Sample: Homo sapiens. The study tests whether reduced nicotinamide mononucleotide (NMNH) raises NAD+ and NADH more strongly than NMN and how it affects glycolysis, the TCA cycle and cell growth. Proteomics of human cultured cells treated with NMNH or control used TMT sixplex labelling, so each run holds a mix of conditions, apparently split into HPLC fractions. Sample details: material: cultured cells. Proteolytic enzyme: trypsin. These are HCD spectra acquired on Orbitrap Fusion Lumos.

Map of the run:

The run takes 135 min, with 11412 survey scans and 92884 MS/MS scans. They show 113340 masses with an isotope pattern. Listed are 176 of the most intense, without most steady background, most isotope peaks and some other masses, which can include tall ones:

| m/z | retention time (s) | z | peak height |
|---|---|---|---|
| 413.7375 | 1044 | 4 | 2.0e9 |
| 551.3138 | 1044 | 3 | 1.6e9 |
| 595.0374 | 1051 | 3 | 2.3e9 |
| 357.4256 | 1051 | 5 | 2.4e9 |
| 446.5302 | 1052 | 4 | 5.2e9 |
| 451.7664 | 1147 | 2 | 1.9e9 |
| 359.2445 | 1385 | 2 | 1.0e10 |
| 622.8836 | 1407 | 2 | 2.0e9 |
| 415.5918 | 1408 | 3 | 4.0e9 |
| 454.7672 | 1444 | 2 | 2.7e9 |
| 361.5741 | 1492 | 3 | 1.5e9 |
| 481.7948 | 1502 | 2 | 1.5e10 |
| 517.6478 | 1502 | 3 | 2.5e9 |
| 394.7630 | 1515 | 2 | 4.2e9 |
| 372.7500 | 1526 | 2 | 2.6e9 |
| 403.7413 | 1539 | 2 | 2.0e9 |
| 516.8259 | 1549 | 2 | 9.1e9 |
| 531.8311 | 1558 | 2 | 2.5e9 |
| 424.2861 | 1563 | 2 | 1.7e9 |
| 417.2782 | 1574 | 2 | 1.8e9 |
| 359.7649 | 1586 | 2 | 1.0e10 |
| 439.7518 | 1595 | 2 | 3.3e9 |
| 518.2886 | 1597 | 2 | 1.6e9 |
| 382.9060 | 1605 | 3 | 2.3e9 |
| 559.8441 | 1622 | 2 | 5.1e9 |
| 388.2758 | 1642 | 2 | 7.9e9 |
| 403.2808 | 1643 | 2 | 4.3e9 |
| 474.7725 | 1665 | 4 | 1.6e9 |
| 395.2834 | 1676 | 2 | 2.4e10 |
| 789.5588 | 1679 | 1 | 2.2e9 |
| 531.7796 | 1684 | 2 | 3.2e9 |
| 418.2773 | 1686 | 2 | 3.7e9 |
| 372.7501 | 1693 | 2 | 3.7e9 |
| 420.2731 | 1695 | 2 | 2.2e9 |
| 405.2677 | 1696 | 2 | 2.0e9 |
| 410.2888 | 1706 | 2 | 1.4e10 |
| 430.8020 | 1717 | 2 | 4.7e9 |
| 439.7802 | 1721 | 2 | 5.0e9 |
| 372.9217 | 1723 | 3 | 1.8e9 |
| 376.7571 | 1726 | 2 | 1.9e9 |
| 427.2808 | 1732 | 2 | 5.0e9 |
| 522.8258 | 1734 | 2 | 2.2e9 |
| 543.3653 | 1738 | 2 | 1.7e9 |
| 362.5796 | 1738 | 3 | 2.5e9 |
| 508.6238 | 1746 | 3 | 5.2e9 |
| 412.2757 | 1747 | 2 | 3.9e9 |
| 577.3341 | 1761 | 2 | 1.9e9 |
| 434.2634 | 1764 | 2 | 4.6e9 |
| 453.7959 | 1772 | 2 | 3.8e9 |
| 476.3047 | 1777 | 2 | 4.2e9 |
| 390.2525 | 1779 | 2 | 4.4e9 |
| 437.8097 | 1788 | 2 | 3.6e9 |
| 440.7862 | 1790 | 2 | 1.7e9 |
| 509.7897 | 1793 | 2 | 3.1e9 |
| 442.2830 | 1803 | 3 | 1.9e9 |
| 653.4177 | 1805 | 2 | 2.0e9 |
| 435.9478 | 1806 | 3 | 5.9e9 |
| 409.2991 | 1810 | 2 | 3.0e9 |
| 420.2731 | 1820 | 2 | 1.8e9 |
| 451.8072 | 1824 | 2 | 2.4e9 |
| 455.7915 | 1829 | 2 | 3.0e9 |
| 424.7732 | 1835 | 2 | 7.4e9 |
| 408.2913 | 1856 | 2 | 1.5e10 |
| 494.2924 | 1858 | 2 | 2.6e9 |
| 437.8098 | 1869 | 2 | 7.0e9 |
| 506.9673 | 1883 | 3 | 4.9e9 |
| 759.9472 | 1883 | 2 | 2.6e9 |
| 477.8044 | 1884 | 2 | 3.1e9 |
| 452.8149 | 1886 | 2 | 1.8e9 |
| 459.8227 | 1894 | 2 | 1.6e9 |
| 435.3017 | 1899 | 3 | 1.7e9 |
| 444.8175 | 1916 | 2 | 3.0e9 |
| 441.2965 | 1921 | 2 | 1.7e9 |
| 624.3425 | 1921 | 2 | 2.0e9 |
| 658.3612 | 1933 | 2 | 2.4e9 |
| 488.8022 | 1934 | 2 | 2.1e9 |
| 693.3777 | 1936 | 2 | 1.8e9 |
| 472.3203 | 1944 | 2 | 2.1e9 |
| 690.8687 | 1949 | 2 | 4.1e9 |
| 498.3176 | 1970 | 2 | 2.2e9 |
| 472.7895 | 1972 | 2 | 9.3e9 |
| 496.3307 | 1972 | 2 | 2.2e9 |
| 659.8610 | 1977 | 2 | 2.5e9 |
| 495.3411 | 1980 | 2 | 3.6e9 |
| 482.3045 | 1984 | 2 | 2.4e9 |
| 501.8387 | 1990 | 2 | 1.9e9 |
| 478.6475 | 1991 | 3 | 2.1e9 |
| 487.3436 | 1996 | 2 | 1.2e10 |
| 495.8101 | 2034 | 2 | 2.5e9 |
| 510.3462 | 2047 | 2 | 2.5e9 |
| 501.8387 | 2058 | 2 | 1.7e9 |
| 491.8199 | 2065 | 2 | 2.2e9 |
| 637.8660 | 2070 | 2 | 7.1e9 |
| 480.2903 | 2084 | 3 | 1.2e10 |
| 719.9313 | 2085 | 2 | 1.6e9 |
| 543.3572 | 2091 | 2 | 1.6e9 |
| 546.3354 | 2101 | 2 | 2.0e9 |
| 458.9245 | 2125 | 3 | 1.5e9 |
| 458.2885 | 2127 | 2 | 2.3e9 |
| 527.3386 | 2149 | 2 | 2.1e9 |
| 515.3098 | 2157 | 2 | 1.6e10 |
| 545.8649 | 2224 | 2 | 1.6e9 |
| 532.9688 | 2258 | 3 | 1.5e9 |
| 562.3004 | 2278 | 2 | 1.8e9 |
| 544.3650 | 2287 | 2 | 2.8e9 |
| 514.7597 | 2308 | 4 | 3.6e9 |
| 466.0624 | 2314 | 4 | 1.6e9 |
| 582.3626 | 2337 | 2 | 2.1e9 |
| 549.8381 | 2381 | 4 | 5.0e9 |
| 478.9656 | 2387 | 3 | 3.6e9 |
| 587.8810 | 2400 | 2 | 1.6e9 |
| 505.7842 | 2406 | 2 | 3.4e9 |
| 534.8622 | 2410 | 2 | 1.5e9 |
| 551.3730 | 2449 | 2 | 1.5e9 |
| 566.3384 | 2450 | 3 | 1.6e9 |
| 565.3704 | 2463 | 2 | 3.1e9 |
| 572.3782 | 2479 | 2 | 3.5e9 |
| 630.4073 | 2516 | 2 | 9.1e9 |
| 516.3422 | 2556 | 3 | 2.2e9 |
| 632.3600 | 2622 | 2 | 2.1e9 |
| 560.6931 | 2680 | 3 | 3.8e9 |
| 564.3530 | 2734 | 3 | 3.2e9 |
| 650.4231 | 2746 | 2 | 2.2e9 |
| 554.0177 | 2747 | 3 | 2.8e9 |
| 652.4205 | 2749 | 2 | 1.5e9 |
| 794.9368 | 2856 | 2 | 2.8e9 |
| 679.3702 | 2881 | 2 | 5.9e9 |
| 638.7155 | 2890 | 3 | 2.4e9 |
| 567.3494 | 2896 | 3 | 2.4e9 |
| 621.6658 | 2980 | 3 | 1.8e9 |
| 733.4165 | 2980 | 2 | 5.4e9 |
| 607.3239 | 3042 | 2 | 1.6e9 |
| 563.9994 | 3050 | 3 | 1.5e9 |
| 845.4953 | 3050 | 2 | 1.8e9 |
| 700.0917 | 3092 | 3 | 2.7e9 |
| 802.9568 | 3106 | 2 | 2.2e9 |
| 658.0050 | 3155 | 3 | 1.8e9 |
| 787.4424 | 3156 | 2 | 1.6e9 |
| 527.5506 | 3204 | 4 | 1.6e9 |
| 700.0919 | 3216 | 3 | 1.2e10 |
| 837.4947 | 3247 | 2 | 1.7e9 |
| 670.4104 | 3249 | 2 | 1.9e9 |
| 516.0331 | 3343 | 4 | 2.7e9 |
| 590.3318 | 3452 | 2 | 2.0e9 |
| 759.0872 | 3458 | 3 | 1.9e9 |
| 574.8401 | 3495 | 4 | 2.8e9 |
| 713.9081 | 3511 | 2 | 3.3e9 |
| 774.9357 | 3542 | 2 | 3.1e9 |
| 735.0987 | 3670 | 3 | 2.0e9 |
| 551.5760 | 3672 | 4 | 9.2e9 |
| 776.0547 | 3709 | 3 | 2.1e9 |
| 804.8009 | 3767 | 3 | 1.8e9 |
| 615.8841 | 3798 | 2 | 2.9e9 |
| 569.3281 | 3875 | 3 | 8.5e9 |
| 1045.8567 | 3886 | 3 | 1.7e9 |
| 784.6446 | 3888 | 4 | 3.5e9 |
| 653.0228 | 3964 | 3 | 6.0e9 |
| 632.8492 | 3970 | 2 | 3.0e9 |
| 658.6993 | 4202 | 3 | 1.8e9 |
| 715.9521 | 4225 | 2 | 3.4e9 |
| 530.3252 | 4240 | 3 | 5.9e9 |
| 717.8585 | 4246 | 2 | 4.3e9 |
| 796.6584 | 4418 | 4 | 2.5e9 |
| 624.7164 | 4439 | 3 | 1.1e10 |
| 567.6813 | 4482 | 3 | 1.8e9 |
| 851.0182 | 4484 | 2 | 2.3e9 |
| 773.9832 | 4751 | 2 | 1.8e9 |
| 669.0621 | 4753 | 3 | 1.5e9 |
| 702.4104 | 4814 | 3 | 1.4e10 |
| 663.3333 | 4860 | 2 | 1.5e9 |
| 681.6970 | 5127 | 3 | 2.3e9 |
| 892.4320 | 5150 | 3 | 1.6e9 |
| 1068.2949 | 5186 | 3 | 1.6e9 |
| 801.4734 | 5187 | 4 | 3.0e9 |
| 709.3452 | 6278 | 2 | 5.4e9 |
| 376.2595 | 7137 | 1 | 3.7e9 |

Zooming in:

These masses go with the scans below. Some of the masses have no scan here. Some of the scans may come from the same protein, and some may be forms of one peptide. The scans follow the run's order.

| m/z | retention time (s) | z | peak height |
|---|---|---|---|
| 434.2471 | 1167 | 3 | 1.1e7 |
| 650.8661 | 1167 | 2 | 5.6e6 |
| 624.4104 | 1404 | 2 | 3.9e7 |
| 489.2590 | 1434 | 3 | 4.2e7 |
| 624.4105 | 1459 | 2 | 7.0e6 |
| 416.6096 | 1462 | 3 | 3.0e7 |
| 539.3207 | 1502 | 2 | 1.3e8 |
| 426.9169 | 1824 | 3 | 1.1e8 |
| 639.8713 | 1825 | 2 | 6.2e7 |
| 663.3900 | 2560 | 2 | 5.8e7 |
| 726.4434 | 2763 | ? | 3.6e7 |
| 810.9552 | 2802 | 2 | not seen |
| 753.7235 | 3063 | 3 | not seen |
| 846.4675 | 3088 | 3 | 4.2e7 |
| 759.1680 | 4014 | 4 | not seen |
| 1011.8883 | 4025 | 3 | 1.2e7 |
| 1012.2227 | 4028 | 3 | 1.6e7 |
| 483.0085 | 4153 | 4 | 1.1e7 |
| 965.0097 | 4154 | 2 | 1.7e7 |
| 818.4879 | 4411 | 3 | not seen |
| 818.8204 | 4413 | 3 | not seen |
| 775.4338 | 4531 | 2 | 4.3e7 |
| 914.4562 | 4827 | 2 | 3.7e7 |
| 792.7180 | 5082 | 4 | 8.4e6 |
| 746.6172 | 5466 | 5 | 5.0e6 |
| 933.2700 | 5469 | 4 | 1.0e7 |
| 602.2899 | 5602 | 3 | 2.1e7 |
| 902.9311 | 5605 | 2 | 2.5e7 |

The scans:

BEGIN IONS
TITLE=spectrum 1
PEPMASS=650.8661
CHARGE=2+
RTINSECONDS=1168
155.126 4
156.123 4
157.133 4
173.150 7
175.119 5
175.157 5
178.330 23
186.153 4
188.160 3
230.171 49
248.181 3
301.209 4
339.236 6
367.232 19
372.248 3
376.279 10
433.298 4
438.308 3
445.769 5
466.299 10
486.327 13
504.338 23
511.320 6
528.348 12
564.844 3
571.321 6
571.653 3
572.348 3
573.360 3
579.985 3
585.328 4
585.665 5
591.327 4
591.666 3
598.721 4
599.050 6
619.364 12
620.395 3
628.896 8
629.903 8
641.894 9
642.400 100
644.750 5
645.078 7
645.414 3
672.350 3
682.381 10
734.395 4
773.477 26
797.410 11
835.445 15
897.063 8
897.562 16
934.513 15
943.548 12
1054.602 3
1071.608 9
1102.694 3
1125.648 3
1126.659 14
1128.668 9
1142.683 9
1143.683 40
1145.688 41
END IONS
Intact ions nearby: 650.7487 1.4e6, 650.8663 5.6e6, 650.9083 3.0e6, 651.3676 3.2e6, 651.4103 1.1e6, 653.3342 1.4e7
Peak assignments:
230.17: cleaved tag
339.24: a1
367.23: b1
376.28: y1
438.31: a2
466.30: b2
486.33: y2-H2O
504.34: y2
619.36: y3
682.38: b4
734.40: y4
797.41: b5
835.45: y5
934.51: y6
Assignment: [TMT6plex]-HVTDDQK[TMT6plex]
Conf.: 0.99

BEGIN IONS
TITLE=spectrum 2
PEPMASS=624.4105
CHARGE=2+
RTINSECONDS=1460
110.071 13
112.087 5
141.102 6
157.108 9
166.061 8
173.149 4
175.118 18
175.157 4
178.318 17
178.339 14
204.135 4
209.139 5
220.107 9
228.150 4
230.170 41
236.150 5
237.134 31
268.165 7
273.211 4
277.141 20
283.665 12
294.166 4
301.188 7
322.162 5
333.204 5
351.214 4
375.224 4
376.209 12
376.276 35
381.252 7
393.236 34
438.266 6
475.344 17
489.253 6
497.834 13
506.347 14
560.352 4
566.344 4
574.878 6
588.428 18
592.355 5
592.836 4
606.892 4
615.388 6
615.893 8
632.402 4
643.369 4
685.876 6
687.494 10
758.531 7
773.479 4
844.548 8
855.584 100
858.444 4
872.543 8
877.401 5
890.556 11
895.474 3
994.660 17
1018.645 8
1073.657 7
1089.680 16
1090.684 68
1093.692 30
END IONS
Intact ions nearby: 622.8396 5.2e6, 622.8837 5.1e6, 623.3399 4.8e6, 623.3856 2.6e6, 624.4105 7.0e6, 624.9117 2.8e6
Peak assignments:
110.07: H immonium
112.09: R-NH3 immonium
209.14: a2
230.17: cleaved tag
237.13: b2
268.17: internal PAV
294.17: internal HR
375.22: b3-H2O
376.21: b3-NH3
376.28: y1
381.25: internal PAVL
393.24: b3
475.34: y2
497.83: y7-NH3 2+
506.35: y7 2+
574.88: y8 2+
588.43: y3
615.89: precursor-NH3 2+
643.37: b6-NH3
687.49: y4
758.53: y5
773.48: b7
844.55: a8
855.58: y6
872.54: b8
994.66: y7-NH3
Assignment: VHRPAVLVK[TMT6plex]
Conf.: 0.99

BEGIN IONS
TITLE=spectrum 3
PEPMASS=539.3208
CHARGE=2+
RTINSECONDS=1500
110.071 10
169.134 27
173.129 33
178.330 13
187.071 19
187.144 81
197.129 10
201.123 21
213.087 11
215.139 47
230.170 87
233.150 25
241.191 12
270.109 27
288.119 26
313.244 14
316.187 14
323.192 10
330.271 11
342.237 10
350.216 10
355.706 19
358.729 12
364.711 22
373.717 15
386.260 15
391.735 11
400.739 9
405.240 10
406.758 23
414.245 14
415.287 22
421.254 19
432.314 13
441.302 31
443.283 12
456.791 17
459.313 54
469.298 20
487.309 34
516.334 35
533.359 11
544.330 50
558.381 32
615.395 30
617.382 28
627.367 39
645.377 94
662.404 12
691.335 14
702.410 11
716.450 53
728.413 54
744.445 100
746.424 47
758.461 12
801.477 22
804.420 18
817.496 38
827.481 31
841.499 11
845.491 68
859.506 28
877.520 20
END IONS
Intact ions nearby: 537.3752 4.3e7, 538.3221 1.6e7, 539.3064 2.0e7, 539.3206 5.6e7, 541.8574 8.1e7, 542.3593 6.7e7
Peak assignments:
173.13: a2
201.12: b2
215.14: y2-H2O
230.17: cleaved tag
233.15: y2
270.11: internal GET-H2O
288.12: internal GET
316.19: y3-H2O
414.25: b6-H2O 2+
516.33: internal TK[TMT6plex]G
544.33: internal K[TMT6plex]GE
558.38: b3
645.38: internal TK[TMT6plex]GE
716.45: a5
744.45: b5
817.50: a6
827.48: b6-H2O
845.49: b6
859.51: y6-H2O
877.52: y6
Assignment: VTK[TMT6plex]GETLT
Conf.: 0.95

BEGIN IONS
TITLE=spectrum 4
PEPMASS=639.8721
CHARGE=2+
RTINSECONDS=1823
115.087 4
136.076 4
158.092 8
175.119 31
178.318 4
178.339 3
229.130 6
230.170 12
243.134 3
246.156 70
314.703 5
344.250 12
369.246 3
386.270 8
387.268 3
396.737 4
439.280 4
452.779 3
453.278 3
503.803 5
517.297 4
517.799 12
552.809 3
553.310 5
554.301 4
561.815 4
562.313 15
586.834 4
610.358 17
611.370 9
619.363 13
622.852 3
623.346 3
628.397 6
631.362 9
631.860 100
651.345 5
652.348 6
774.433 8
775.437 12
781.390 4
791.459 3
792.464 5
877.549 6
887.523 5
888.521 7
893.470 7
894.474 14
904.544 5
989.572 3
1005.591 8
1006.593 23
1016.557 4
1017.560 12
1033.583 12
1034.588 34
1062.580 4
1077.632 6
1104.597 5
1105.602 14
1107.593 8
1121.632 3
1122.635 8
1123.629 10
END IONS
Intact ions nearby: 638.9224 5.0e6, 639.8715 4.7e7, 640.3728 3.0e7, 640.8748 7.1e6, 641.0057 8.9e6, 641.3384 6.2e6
Peak assignments:
136.08: Y immonium
158.09: y1-NH3
175.12: y1
229.13: y2-NH3
230.17: cleaved tag
246.16: y2
386.27: b1
452.78: b5 2+
517.30: b6 2+
611.37: b3-NH3
628.40: b3
631.36: precursor-NH3 2+
651.35: y5
774.43: b4-NH3
791.46: b4
887.52: b5-NH3
893.47: y7
904.54: b5
1005.59: a6
1016.56: b6-NH3
1033.58: b6
Assignment: [TMT6plex]-RIEYIEAR
Conf.: 0.99

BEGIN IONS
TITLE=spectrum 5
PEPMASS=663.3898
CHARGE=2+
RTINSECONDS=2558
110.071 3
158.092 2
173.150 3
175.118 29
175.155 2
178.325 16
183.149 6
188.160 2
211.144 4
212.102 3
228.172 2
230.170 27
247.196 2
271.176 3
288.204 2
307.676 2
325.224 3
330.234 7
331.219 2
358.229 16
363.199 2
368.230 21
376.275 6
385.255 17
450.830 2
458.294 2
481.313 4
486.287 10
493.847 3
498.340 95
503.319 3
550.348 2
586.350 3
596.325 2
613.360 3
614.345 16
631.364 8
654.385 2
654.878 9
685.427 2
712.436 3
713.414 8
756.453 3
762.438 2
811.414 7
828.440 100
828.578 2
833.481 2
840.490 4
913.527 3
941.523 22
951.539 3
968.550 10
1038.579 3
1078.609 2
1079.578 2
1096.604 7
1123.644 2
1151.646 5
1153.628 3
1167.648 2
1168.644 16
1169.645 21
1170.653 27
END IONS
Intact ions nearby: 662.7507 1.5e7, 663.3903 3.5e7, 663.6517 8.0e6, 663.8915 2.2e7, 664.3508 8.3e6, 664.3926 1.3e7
Peak assignments:
158.09: y1-NH3
175.12: y1
183.15: internal IP-CO
211.14: internal IP
230.17: cleaved tag
271.18: y2-NH3
288.20: y2
330.23: a1
358.23: b1
368.23: y3-NH3
385.26: y3
458.29: a2
481.31: y4-NH3
486.29: b2
498.34: y4
586.35: a3
613.36: y5
614.35: b3
654.39: precursor-H2O 2+
654.88: precursor-NH3 2+
712.44: y6
713.41: b4
811.41: b5-NH3
828.44: b5
840.49: y7
913.53: a6
941.52: b6
968.55: y8
1038.58: b7
Assignment: [TMT6plex]-QQQVDIPLR
Conf.: 0.99

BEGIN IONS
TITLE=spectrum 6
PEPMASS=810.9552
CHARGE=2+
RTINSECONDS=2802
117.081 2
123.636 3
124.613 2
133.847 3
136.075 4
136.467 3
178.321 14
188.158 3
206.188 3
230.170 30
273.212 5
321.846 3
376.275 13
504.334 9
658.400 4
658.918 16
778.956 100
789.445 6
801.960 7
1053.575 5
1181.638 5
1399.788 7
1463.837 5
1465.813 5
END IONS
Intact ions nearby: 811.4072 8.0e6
Peak assignments: no ion series assigned
Assignment: not identified

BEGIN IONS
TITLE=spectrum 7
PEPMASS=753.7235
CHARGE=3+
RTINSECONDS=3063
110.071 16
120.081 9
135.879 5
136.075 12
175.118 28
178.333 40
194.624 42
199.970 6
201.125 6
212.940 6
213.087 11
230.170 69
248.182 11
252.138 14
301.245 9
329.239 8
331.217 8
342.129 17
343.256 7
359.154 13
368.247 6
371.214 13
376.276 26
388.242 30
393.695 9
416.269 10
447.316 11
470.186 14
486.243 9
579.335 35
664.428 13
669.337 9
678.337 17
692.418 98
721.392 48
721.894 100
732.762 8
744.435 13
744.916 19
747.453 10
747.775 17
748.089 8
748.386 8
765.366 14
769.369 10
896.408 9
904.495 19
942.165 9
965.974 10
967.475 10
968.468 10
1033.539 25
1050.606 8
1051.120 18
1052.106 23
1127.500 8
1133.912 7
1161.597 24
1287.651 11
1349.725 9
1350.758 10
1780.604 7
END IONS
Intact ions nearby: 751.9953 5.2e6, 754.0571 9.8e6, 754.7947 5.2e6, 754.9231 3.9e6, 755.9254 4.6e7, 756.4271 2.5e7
Peak assignments:
136.08: Y immonium
175.12: y1
194.62: y3 2+
213.09: internal PD
230.17: cleaved tag
252.14: y4 2+
301.25: a1
329.24: b1
331.22: y2
342.13: internal PDE
371.21: y3-NH3
388.24: y3
393.70: y7 2+
416.27: b2
470.19: internal PDEQ
486.24: y4-NH3
579.34: b3
669.34: y12-H2O 2+
678.34: y12 2+
692.42: b4
904.50: b6
965.97: y17 2+
967.48: y9-H2O
1033.54: b7
1161.60: b8
Assignment: [TMT6plex]-VSYIPDEQIAQGPEN[Deamidated]GRR
Conf.: 0.99

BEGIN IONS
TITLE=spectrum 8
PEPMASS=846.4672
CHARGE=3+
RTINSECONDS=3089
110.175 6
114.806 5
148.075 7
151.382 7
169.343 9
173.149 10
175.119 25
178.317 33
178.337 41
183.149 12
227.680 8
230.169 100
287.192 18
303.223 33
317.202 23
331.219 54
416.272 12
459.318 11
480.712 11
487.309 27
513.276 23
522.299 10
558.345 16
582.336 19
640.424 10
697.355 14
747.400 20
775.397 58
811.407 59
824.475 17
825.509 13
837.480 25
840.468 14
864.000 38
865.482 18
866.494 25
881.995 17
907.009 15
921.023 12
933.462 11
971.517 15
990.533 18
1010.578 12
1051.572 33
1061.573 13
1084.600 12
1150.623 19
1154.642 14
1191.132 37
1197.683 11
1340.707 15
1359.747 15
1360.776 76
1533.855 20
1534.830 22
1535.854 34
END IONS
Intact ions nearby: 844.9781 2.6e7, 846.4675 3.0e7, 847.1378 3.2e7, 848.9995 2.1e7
Peak assignments:
175.12: y1
230.17: cleaved tag
317.20: b1
416.27: b2
459.32: a3
487.31: b3
513.28: y5
558.35: b4
697.36: y7
747.40: a6
775.40: b6
811.41: y8
824.48: y14-H2O 2+
840.47: precursor-H2O 3+
864.00: b13 2+
882.00: y15 2+
921.02: b14 2+
971.52: b8
990.53: y17 2+
1084.60: b9
1197.68: b10
1340.71: y11
Assignment: [TMT6plex]-SVAAGC[Carbamidomethyl]PVLLGK[TMT6plex]DNPSPGPSR
Conf.: 0.99

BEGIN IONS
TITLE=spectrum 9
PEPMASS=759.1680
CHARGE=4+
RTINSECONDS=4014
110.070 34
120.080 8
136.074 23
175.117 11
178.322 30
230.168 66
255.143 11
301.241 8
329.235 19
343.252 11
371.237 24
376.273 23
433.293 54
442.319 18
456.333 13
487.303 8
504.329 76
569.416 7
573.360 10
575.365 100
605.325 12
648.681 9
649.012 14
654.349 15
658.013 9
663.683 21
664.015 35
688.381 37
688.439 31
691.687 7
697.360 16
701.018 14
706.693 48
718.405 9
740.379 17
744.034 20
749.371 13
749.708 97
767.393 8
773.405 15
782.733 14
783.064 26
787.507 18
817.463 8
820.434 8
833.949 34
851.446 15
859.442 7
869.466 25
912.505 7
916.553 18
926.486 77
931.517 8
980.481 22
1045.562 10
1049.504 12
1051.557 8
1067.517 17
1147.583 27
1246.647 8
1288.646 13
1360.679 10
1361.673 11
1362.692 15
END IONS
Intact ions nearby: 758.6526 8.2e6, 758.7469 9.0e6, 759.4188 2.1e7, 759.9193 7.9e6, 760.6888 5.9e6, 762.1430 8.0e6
Peak assignments:
110.07: H immonium
136.07: Y immonium
230.17: cleaved tag
301.24: a1
329.24: b1
376.27: y1
433.29: y2
442.32: b2
487.30: y3-NH3
504.33: y3
573.36: b3
575.37: y4
663.68: b13 3+
664.02: b13 3+ 13C
688.38: b4
688.44: y5
706.69: b14 3+
749.71: b15 3+
782.73: b16 3+
783.06: b16 3+ 13C
787.51: y6
820.43: b17 3+
833.95: b10 2+
851.45: b5
869.47: b11 2+
916.55: y7
926.49: b12 2+
980.48: b6
1049.50: b7-H2O
1067.52: b7
Assignment: [TMT6plex]-VIMDYESLEK[TMT6plex]ANHEEVLAAGK[TMT6plex]
Conf.: 0.99

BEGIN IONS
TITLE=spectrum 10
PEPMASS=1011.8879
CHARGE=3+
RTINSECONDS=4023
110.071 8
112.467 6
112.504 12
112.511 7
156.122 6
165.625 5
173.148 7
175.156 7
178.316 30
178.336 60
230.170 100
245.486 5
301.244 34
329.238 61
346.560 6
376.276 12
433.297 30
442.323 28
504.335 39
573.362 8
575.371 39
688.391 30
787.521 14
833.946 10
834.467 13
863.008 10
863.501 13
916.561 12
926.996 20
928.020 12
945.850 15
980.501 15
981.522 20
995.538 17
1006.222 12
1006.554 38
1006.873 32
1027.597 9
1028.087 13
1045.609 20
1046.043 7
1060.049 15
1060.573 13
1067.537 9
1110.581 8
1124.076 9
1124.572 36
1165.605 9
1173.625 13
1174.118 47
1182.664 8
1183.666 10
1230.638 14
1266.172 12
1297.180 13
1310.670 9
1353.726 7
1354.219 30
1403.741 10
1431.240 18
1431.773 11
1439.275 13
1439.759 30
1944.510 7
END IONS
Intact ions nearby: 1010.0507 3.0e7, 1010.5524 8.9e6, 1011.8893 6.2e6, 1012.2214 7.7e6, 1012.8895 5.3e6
The same neutral mass as scan 9, in a different charge state and at about the same time. The peaks in common include that scan's b7, b10 2+, y1, y2, y3, y4, y6 and y7.
Peak assignments:
110.07: H immonium
230.17: cleaved tag
301.24: a1
329.24: b1
376.28: y1
433.30: y2
442.32: b2
504.34: y3
573.36: b3
575.37: y4
688.39: b4
787.52: y6
833.95: b10 2+
863.01: y12 2+
916.56: y7
980.50: b6
1006.22: precursor-NH3 3+
1006.55: precursor-NH3 3+ 13C
1027.60: y15 2+
1045.61: y8
1067.54: b7
1124.08: b15 2+
1173.63: b16 2+
1182.66: y9
1183.67: y9 13C
Assignment: [TMT6plex]-VIMDYESLEK[TMT6plex]ANHEEVLAAGK[TMT6plex]
Conf.: 0.99

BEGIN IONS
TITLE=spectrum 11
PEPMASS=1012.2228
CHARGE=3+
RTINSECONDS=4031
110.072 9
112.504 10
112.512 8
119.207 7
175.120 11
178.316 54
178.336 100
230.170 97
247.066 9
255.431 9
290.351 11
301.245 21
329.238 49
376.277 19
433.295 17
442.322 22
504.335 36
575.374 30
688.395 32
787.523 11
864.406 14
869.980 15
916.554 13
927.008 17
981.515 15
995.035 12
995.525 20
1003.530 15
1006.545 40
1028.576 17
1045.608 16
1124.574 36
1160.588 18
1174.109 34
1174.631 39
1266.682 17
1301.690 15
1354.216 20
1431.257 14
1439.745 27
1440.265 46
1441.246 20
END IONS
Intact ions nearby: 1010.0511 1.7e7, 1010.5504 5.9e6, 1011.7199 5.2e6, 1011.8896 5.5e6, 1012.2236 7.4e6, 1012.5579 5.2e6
Peak assignments:
110.07: H immonium
230.17: cleaved tag
301.25: a1
329.24: b1
376.28: y1
433.30: y2
442.32: b2
504.34: y3
575.37: y4
688.40: b4
787.52: y6
916.55: y7
995.04: b13 2+
1028.58: y8-NH3
1045.61: y8
Assignment: [TMT6plex]-VIMDYESLEK[TMT6plex]ANHEEVLAAGK[TMT6plex] as its M+1 isotope
Conf.: 0.90
Other possibilities: [TMT6plex]-VIMDYESLEK[TMT6plex]AN[Deamidated]HEEVLAAGK[TMT6plex] (confidence 0.10)

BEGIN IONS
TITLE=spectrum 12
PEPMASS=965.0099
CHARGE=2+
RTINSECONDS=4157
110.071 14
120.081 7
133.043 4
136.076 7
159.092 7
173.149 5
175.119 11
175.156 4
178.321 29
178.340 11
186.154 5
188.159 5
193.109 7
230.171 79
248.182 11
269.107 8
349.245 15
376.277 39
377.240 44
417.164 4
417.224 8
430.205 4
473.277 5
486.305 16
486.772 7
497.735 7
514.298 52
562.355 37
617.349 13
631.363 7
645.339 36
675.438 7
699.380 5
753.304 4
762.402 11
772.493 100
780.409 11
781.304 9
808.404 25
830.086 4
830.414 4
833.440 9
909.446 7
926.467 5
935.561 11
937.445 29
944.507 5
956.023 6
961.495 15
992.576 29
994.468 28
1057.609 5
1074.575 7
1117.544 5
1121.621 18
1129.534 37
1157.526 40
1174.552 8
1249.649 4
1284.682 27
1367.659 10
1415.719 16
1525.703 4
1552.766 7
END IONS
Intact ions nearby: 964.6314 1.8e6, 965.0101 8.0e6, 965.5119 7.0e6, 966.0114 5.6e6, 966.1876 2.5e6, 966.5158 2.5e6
Peak assignments:
110.07: H immonium
120.08: F immonium
136.08: Y immonium
159.09: W immonium
230.17: cleaved tag
269.11: internal HM
349.25: a1
376.28: y1
377.24: b1
486.31: a2
497.74: b6 2+
514.30: b2
562.36: y2
617.35: a3
645.34: b3
675.44: y3
772.49: y4
780.41: a4
808.40: b4
909.45: a5
935.56: y5
937.45: b5
992.58: y6
994.47: b6
1121.62: y7
1129.53: a7
1157.53: b7
1284.68: y8
1367.66: b9
1415.72: y9
1552.77: y10
Assignment: [TMT6plex]-FHMYEGYPLWK[TMT6plex]
Conf.: 0.99
Likely also present: [TMT6plex]-AVGSSMAQLLTC[Carbamidomethyl]AAQGNEHYTGVAAR/3 at m/z 964.82, with y1 175.12, b5 631.36, b6 762.40, b7 833.44, b8 961.50, y10 1117.54

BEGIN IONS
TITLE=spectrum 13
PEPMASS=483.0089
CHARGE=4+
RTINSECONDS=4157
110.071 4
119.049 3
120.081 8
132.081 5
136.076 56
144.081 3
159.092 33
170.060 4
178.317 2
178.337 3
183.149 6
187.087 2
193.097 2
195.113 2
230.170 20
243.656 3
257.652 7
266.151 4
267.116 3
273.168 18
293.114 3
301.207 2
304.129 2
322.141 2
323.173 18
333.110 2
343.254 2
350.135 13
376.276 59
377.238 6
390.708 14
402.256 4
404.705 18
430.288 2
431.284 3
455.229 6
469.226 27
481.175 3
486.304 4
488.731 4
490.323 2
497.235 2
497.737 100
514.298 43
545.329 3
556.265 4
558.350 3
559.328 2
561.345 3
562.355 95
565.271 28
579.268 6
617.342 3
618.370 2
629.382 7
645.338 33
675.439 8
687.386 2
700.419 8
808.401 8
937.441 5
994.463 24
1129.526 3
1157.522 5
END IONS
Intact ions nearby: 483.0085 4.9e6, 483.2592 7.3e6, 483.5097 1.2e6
Same neutral mass as scan 12, at another charge and at about the same time. The peaks in common include scan 12's b4, b5, b6, b6 2+, b7, y1, y2 and y3.
Peak assignments:
110.07: H immonium
120.08: F immonium
136.08: Y immonium
159.09: W immonium
230.17: cleaved tag
257.65: b2 2+
273.17: y2-NH3 2+
293.11: internal YE
323.17: b3 2+
350.14: internal YEG
376.28: y1
377.24: b1
404.71: b4 2+
469.23: b5 2+
481.18: internal MYEG
486.30: a2
488.73: b6-H2O 2+
497.74: b6 2+
514.30: b2
545.33: y2-NH3
562.36: y2
579.27: b7 2+
617.34: a3
645.34: b3
675.44: y3
808.40: b4
937.44: b5
994.46: b6
1157.52: b7
Assignment: [TMT6plex]-FHMYEGYPLWK[TMT6plex]
Conf.: 0.99

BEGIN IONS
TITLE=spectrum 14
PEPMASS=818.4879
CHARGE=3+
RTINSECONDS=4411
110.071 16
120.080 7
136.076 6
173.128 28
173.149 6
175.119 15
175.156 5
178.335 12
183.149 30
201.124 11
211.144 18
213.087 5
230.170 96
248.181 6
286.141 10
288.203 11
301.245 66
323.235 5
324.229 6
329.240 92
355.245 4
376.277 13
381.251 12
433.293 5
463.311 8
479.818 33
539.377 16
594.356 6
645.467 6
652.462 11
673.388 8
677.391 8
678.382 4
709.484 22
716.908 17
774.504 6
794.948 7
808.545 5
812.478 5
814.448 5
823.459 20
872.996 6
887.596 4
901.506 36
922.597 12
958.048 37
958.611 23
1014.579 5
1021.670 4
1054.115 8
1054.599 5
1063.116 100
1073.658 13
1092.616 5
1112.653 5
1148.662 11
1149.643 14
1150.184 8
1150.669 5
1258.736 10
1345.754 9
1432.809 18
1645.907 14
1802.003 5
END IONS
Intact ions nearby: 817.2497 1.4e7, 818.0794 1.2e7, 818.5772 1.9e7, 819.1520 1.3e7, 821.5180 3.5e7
Peak assignments:
175.12: y1
183.15: internal PI-CO
211.14: internal PI
230.17: cleaved tag
288.20: y2
301.25: a1
323.24: y3 2+
324.23: internal PII
329.24: b1
381.25: internal PIIG
479.82: y6 2+
539.38: b3
645.47: y3
652.46: b4
673.39: y10 2+
709.48: b5
716.91: y11 2+
774.50: y4
794.95: y13 2+
808.55: b6
814.45: y14-H2O 2+
823.46: y14 2+
873.00: y15 2+
887.60: y5
901.51: y16 2+
922.60: b8
958.05: y17 2+
1021.67: b9
1054.12: y19-H2O 2+
1054.60: y19-NH3 2+
1063.12: y19 2+
1073.66: y7
1258.74: y9
1432.81: y11
1645.91: y14
1802.00: y16
Assignment: [TMT6plex]-VPIIGVGGVSSGQDALEK[TMT6plex]IR
Conf.: 0.99

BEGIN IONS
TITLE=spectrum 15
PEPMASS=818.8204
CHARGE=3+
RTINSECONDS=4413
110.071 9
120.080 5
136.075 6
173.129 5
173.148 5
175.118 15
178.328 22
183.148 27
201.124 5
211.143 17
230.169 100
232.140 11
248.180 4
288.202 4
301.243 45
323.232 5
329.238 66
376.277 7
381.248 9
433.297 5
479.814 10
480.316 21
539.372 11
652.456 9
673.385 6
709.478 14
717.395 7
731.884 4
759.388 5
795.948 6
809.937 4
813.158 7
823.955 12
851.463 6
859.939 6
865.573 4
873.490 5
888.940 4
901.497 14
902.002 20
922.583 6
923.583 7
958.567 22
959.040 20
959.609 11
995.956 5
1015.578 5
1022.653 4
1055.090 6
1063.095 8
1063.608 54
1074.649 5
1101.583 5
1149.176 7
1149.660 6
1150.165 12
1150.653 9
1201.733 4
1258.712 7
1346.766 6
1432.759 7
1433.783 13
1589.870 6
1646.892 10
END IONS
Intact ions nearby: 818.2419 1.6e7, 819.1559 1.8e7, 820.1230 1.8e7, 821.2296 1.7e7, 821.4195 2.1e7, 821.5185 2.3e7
Peak assignments:
175.12: y1
230.17: cleaved tag
288.20: y2
301.24: a1
323.23: y3 2+
329.24: b1
381.25: internal PIIG
479.81: y6 2+
480.32: internal PIIGV
539.37: b3
652.46: b4
673.39: y10 2+
709.48: b5
865.57: b7
901.50: y16 2+
902.00: y16 2+ 13C
922.58: b8
923.58: b8 13C
1063.10: y19 2+
1258.71: y9
Assignment: [TMT6plex]-VPIIGVGGVSSGQDALEK[TMT6plex]IR as its M+1 isotope
Conf.: 0.95
Other possibilities: [TMT6plex]-VPIIGVGGVSSGQ[Deamidated]DALEK[TMT6plex]IR (confidence 0.05)

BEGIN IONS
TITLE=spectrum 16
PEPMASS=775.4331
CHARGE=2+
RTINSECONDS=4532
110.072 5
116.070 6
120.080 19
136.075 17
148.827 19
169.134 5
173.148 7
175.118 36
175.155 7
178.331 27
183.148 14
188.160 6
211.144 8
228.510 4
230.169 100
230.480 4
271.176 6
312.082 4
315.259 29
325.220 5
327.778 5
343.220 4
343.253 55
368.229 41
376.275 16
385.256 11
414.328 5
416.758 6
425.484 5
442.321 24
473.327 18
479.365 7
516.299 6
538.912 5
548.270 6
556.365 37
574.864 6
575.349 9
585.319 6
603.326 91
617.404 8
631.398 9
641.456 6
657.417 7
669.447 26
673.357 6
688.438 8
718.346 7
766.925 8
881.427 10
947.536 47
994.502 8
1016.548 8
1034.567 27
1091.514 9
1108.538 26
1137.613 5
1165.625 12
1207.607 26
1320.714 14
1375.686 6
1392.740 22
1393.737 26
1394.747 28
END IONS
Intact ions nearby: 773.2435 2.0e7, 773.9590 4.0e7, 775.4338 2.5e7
Peak assignments:
136.08: Y immonium
175.12: y1
183.15: internal PL-CO
211.14: internal PL
230.17: cleaved tag
271.18: y2-NH3
315.26: a1
343.25: b1
368.23: y3-NH3
385.26: y3
414.33: a2
442.32: b2
516.30: y4
556.37: b3
585.32: y5-H2O
603.33: y5
641.46: a4
669.45: b4
718.35: y6
766.93: precursor-NH3 2+
881.43: y7
947.54: b6
994.50: y8
1016.55: b7-H2O
1034.57: b7
1091.51: y9-NH3
1108.54: y9
1137.61: a8
1165.63: b8
1207.61: y10
Assignment: [TMT6plex]-LVNIYDSMPLR
Conf.: 0.99

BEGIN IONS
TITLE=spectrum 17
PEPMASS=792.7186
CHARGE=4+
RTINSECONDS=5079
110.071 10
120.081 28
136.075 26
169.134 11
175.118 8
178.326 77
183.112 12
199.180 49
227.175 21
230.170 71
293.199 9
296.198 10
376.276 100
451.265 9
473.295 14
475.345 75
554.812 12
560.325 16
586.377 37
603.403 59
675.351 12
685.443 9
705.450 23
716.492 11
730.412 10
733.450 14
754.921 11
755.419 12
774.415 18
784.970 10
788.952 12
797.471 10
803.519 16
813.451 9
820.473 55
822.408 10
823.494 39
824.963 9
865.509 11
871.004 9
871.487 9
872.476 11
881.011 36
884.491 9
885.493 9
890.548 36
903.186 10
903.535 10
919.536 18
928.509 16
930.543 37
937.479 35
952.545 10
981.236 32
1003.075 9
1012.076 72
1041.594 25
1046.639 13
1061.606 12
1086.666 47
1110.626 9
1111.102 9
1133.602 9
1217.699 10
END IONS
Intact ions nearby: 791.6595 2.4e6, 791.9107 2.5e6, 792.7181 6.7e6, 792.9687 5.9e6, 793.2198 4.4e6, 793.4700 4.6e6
Peak assignments:
120.08: F immonium
136.08: Y immonium
199.18: a2
227.18: b2
230.17: cleaved tag
296.20: b3-H2O
376.28: y1
473.30: internal K[TMT6plex]D
475.35: y2
560.33: internal DSK[TMT6plex]
586.38: y3-NH3
603.40: y3
675.35: internal DSK[TMT6plex]D
685.44: internal LK[TMT6plex]DV
705.45: internal SFLK[TMT6plex]
716.49: y4
803.52: y5
823.49: y11 2+
865.51: y17 3+
881.01: y12 2+
890.55: y6
903.19: y18 3+
930.54: y13 2+
981.24: y20 3+
1003.08: y14-H2O 2+
1012.08: y14 2+
1041.59: b14 2+
1046.64: b7
1061.61: y15 2+
1086.67: y8
1110.63: y16-NH3 2+
1217.70: b18-H2O 2+
Assignment: LLSFLK[TMT6plex]DVYVDSK[TMT6plex]DPVSSLQVK[TMT6plex]
Conf.: 0.99

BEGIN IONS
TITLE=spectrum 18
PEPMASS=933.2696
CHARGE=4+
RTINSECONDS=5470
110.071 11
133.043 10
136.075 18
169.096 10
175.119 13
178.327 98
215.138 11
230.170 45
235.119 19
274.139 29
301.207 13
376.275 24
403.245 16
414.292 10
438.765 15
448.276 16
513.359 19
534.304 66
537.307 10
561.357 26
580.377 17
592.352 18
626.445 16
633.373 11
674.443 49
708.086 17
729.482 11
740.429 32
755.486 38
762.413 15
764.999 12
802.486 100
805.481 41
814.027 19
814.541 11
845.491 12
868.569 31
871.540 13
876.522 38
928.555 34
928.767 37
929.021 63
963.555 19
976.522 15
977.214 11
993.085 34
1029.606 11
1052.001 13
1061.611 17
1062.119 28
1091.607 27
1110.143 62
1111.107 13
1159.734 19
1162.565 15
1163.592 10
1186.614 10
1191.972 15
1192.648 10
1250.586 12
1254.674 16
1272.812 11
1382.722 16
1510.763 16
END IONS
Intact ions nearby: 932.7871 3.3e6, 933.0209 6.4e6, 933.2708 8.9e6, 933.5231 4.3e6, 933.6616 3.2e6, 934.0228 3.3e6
Peak assignments:
110.07: H immonium
136.08: Y immonium
230.17: cleaved tag
235.12: internal PH
301.21: b1
376.28: y1
448.28: b2
561.36: b3
580.38: y6 2+
592.35: y3
674.44: b4
708.09: y15 3+
740.43: y16 3+
755.49: y10-H2O 2+
802.49: y5
805.48: b5
814.03: y11 2+
871.54: y12 2+
876.52: b6
928.56: y13 2+
928.77: precursor-NH3 4+
929.02: precursor-NH3 4+ 13C
963.56: b7
976.52: b22 3+
993.09: y14 2+
1052.00: b16 2+
1061.61: y15 2+
1062.12: y15 2+ 13C
1091.61: b8
1110.14: y16 2+
1159.73: y6
1163.59: b19-H2O 2+
1254.67: b9
1272.81: y7
1382.72: b10
1510.76: b11
Assignment: [TMT6plex]-AFLLMASQYQQPHENDVAALLK[TMT6plex]PISEK[TMT6plex] as its M+1 isotope
Conf.: 0.98

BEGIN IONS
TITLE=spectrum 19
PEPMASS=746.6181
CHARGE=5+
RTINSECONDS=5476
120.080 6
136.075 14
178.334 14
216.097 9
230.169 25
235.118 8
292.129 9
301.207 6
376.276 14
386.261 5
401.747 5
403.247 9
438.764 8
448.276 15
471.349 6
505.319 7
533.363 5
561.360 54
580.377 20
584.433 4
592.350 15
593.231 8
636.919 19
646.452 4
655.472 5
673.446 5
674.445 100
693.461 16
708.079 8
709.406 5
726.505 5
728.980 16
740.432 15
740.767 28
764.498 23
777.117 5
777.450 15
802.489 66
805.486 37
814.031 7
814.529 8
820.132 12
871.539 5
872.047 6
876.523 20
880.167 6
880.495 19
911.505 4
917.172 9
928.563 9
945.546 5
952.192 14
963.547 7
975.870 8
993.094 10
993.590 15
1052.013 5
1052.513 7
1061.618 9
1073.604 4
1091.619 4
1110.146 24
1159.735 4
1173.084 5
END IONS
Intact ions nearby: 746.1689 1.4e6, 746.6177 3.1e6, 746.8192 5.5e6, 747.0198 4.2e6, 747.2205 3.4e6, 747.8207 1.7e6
Peak assignments:
120.08: F immonium
136.08: Y immonium
216.10: internal SQ
230.17: cleaved tag
235.12: internal PH
292.13: internal QY
301.21: b1
376.28: y1
401.75: y5 2+
448.28: b2
471.35: internal LK[TMT6plex]
505.32: y2
533.36: a3
561.36: b3
580.38: y6 2+
584.43: internal LLK[TMT6plex]
592.35: y3
593.23: internal PHEND
636.92: y7 2+
646.45: a4
655.47: internal ALLK[TMT6plex]
674.45: b4
693.46: y8 2+
708.08: y15 3+
728.98: y9 2+
740.43: y16 3+
740.77: y16 3+ 13C
764.50: y10 2+
802.49: y5
805.49: b5
814.03: y11 2+
814.53: y11 2+ 13C
871.54: y12 2+
872.05: y12 2+ 13C
876.52: b6
880.17: y19 3+
880.50: y19 3+ 13C
928.56: y13 2+
945.55: b7-H2O
963.55: b7
993.09: y14 2+
993.59: y14 2+ 13C
1052.01: b16 2+
1052.51: b16 2+ 13C
1061.62: y15 2+
1073.60: b8-H2O
1091.62: b8
1110.15: y16 2+
Assignment: [TMT6plex]-AFLLMASQYQQPHENDVAALLK[TMT6plex]PISEK[TMT6plex]
Conf.: 0.99

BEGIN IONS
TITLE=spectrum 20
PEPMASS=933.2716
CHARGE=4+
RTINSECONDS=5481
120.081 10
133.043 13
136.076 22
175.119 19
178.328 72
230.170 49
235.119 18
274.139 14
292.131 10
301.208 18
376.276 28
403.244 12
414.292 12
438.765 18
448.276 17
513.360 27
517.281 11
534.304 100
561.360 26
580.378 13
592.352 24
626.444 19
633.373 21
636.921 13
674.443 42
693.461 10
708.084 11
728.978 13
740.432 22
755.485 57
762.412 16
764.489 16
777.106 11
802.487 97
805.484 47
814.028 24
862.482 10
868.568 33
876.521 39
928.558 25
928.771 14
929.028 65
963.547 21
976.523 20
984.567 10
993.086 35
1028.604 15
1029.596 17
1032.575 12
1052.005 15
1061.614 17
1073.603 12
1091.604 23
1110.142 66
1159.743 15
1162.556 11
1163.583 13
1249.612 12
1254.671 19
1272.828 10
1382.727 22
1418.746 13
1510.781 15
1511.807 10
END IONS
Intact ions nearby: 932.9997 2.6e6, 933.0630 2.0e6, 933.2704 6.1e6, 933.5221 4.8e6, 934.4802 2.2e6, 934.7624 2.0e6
Peak assignments:
120.08: F immonium
136.08: Y immonium
230.17: cleaved tag
235.12: internal PH
292.13: internal QY
301.21: b1
376.28: y1
448.28: b2
561.36: b3
580.38: y6 2+
592.35: y3
636.92: y7 2+
674.44: b4
693.46: y8 2+
708.08: y15 3+
728.98: y9 2+
740.43: y16 3+
755.49: y10-H2O 2+
764.49: y10 2+
802.49: y5
805.48: b5
814.03: y11 2+
876.52: b6
928.56: y13 2+
928.77: precursor-NH3 4+
929.03: precursor-NH3 4+ 13C
963.55: b7
976.52: b22 3+
984.57: y14-NH3 2+
993.09: y14 2+
1052.01: b16 2+
1061.61: y15 2+
1073.60: b8-H2O
1091.60: b8
1110.14: y16 2+
1159.74: y6
1163.58: b19-H2O 2+
1254.67: b9
1272.83: y7
1382.73: b10
1418.75: y21-NH3 2+
1510.78: b11
Assignment: [TMT6plex]-AFLLMASQYQQPHENDVAALLK[TMT6plex]PISEK[TMT6plex] as its M+1 isotope
Conf.: 0.99

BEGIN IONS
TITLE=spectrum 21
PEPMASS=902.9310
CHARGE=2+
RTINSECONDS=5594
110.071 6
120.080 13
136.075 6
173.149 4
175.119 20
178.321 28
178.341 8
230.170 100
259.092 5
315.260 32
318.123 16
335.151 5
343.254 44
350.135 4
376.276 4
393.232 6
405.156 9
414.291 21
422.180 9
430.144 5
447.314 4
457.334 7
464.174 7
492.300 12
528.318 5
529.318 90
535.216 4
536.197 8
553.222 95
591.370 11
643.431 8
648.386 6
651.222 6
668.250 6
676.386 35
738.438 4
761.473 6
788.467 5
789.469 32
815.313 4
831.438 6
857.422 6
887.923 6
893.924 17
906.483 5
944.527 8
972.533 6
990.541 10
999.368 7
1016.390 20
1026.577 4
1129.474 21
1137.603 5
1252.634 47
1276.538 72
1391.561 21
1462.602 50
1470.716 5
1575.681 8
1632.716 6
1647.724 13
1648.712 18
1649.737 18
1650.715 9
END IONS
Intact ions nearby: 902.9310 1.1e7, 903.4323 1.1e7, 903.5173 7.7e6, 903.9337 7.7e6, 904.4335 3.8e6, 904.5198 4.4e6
Peak assignments:
120.08: F immonium
175.12: y1
230.17: cleaved tag
315.26: a1
318.12: y2-NH3
335.15: y2
343.25: b1
350.14: internal SFD
405.16: y3-NH3
414.29: b2
422.18: y3
464.17: internal NSFD
529.32: b3
535.22: y4-H2O
536.20: y4-NH3
553.22: y4
648.39: a4
651.22: y5-NH3
668.25: y5
676.39: b4
761.47: a5
789.47: b5
815.31: y6
893.92: precursor-H2O 2+
972.53: b7-H2O
990.54: b7
999.37: y8-NH3
1016.39: y8
1129.47: y9
1137.60: b8
1252.63: b9
1276.54: y10
1391.56: y11
1462.60: y12
1470.72: b11
Assignment: [TMT6plex]-IADFLNSFDMSC[Carbamidomethyl]R
Conf.: 0.99

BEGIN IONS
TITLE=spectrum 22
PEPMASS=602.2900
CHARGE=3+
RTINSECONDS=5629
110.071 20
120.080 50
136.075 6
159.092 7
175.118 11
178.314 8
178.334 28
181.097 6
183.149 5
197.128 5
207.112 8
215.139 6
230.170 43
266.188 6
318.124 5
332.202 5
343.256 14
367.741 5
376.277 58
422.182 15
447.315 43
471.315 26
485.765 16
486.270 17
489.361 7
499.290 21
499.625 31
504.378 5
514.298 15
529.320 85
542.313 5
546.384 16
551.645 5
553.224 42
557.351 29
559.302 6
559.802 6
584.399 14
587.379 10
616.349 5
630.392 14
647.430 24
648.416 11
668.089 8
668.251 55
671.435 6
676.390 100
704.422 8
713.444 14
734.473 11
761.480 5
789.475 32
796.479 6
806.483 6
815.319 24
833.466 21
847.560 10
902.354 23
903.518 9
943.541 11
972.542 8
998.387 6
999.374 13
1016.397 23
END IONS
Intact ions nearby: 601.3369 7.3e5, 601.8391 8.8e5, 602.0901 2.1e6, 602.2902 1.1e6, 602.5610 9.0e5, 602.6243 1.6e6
Same neutral mass as scan 21, at another charge. Recurring here: scan 21's b4, b5, y1, y3, y4, y5, y6 and y8.
Peak assignments:
120.08: F immonium
175.12: y1
230.17: cleaved tag
318.12: y2-NH3
343.26: b1
422.18: y3
529.32: b3
553.22: y4
668.25: y5
676.39: b4
761.48: a5
789.48: b5
815.32: y6
902.35: y7
903.52: b6
972.54: b7-H2O
998.39: y8-H2O
999.37: y8-NH3
1016.40: y8
Assignment: [TMT6plex]-IADFLNSFDMSC[Carbamidomethyl]R
Conf.: 0.99

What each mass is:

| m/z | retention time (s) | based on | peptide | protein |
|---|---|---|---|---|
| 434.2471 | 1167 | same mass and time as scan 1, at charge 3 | [TMT6plex]-HVTDDQK[TMT6plex] | CAP2 |
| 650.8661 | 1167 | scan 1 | [TMT6plex]-HVTDDQK[TMT6plex] | CAP2 |
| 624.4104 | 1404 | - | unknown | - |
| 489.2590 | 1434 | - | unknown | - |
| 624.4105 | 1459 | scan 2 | VHRPAVLVK[TMT6plex] | DHODH |
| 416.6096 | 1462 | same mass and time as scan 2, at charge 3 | VHRPAVLVK[TMT6plex] | DHODH |
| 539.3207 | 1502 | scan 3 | VTK[TMT6plex]GETLT | BRK1 |
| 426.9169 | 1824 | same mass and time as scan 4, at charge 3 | [TMT6plex]-RIEYIEAR | BRK1 |
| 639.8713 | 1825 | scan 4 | [TMT6plex]-RIEYIEAR | BRK1 |
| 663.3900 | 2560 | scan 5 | [TMT6plex]-QQQVDIPLR | IGF2BP1 |
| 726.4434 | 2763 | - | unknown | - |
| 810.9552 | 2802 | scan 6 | unknown | - |
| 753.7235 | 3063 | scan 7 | [TMT6plex]-VSYIPDEQIAQGPEN[Deamidated]GRR | IGF2BP1 |
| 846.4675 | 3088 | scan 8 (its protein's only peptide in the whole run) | [TMT6plex]-SVAAGC[Carbamidomethyl]PVLLGK[TMT6plex]DNPSPGPSR | AVEN (rests on one peptide) |
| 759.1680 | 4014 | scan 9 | [TMT6plex]-VIMDYESLEK[TMT6plex]ANHEEVLAAGK[TMT6plex] | PNP |
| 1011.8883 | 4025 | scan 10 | [TMT6plex]-VIMDYESLEK[TMT6plex]ANHEEVLAAGK[TMT6plex] | PNP |
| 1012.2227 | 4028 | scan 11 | [TMT6plex]-VIMDYESLEK[TMT6plex]ANHEEVLAAGK[TMT6plex] as its M+1 isotope | PNP |
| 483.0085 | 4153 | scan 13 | [TMT6plex]-FHMYEGYPLWK[TMT6plex] | PNP |
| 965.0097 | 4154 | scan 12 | [TMT6plex]-FHMYEGYPLWK[TMT6plex] | PNP |
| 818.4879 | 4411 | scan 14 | [TMT6plex]-VPIIGVGGVSSGQDALEK[TMT6plex]IR | DHODH |
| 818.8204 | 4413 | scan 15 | [TMT6plex]-VPIIGVGGVSSGQDALEK[TMT6plex]IR as its M+1 isotope | DHODH |
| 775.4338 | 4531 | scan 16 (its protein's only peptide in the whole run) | [TMT6plex]-LVNIYDSMPLR | EXTL2 (rests on one peptide) |
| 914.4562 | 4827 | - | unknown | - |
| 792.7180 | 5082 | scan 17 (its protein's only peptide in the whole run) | LLSFLK[TMT6plex]DVYVDSK[TMT6plex]DPVSSLQVK[TMT6plex] | NDUFAF4 (rests on one peptide) |
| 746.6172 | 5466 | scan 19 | [TMT6plex]-AFLLMASQYQQPHENDVAALLK[TMT6plex]PISEK[TMT6plex] | CAP2 |
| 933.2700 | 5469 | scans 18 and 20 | [TMT6plex]-AFLLMASQYQQPHENDVAALLK[TMT6plex]PISEK[TMT6plex] as its M+1 isotope | CAP2 |
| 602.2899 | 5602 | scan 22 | [TMT6plex]-IADFLNSFDMSC[Carbamidomethyl]R | BRK1 |
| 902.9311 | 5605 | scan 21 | [TMT6plex]-IADFLNSFDMSC[Carbamidomethyl]R | BRK1 |

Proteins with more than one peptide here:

- Scans 1, 18, 19 and 20: 2 peptides of Adenylyl cyclase-associated protein 2 (CAP2, P40123). These scans cover residues 87-113 and 279-285 of its 477 residues.
- Scans 2, 14 and 15: 2 peptides of Dihydroorotate dehydrogenase (quinone), mitochondrial (DHODH, Q02127). These scans cover residues 246-254 and 327-346 of its 395 residues.
- Scans 3, 4, 21 and 22: 3 peptides of Protein BRICK1 (BRK1, Q8WUW1). These scans cover residues 32-44 and 60-75 of its 75 residues.
- Scans 5 and 7: 2 peptides of Insulin-like growth factor 2 mRNA-binding protein 1 (IGF2BP1, Q9NZI8). These scans cover residues 151-168 and 191-199 of its 577 residues.
- Scans 9, 10, 11, 12 and 13: 2 peptides of Purine nucleoside phosphorylase (PNP, P00491). These scans cover residues 85-95 and 245-265 of its 289 residues.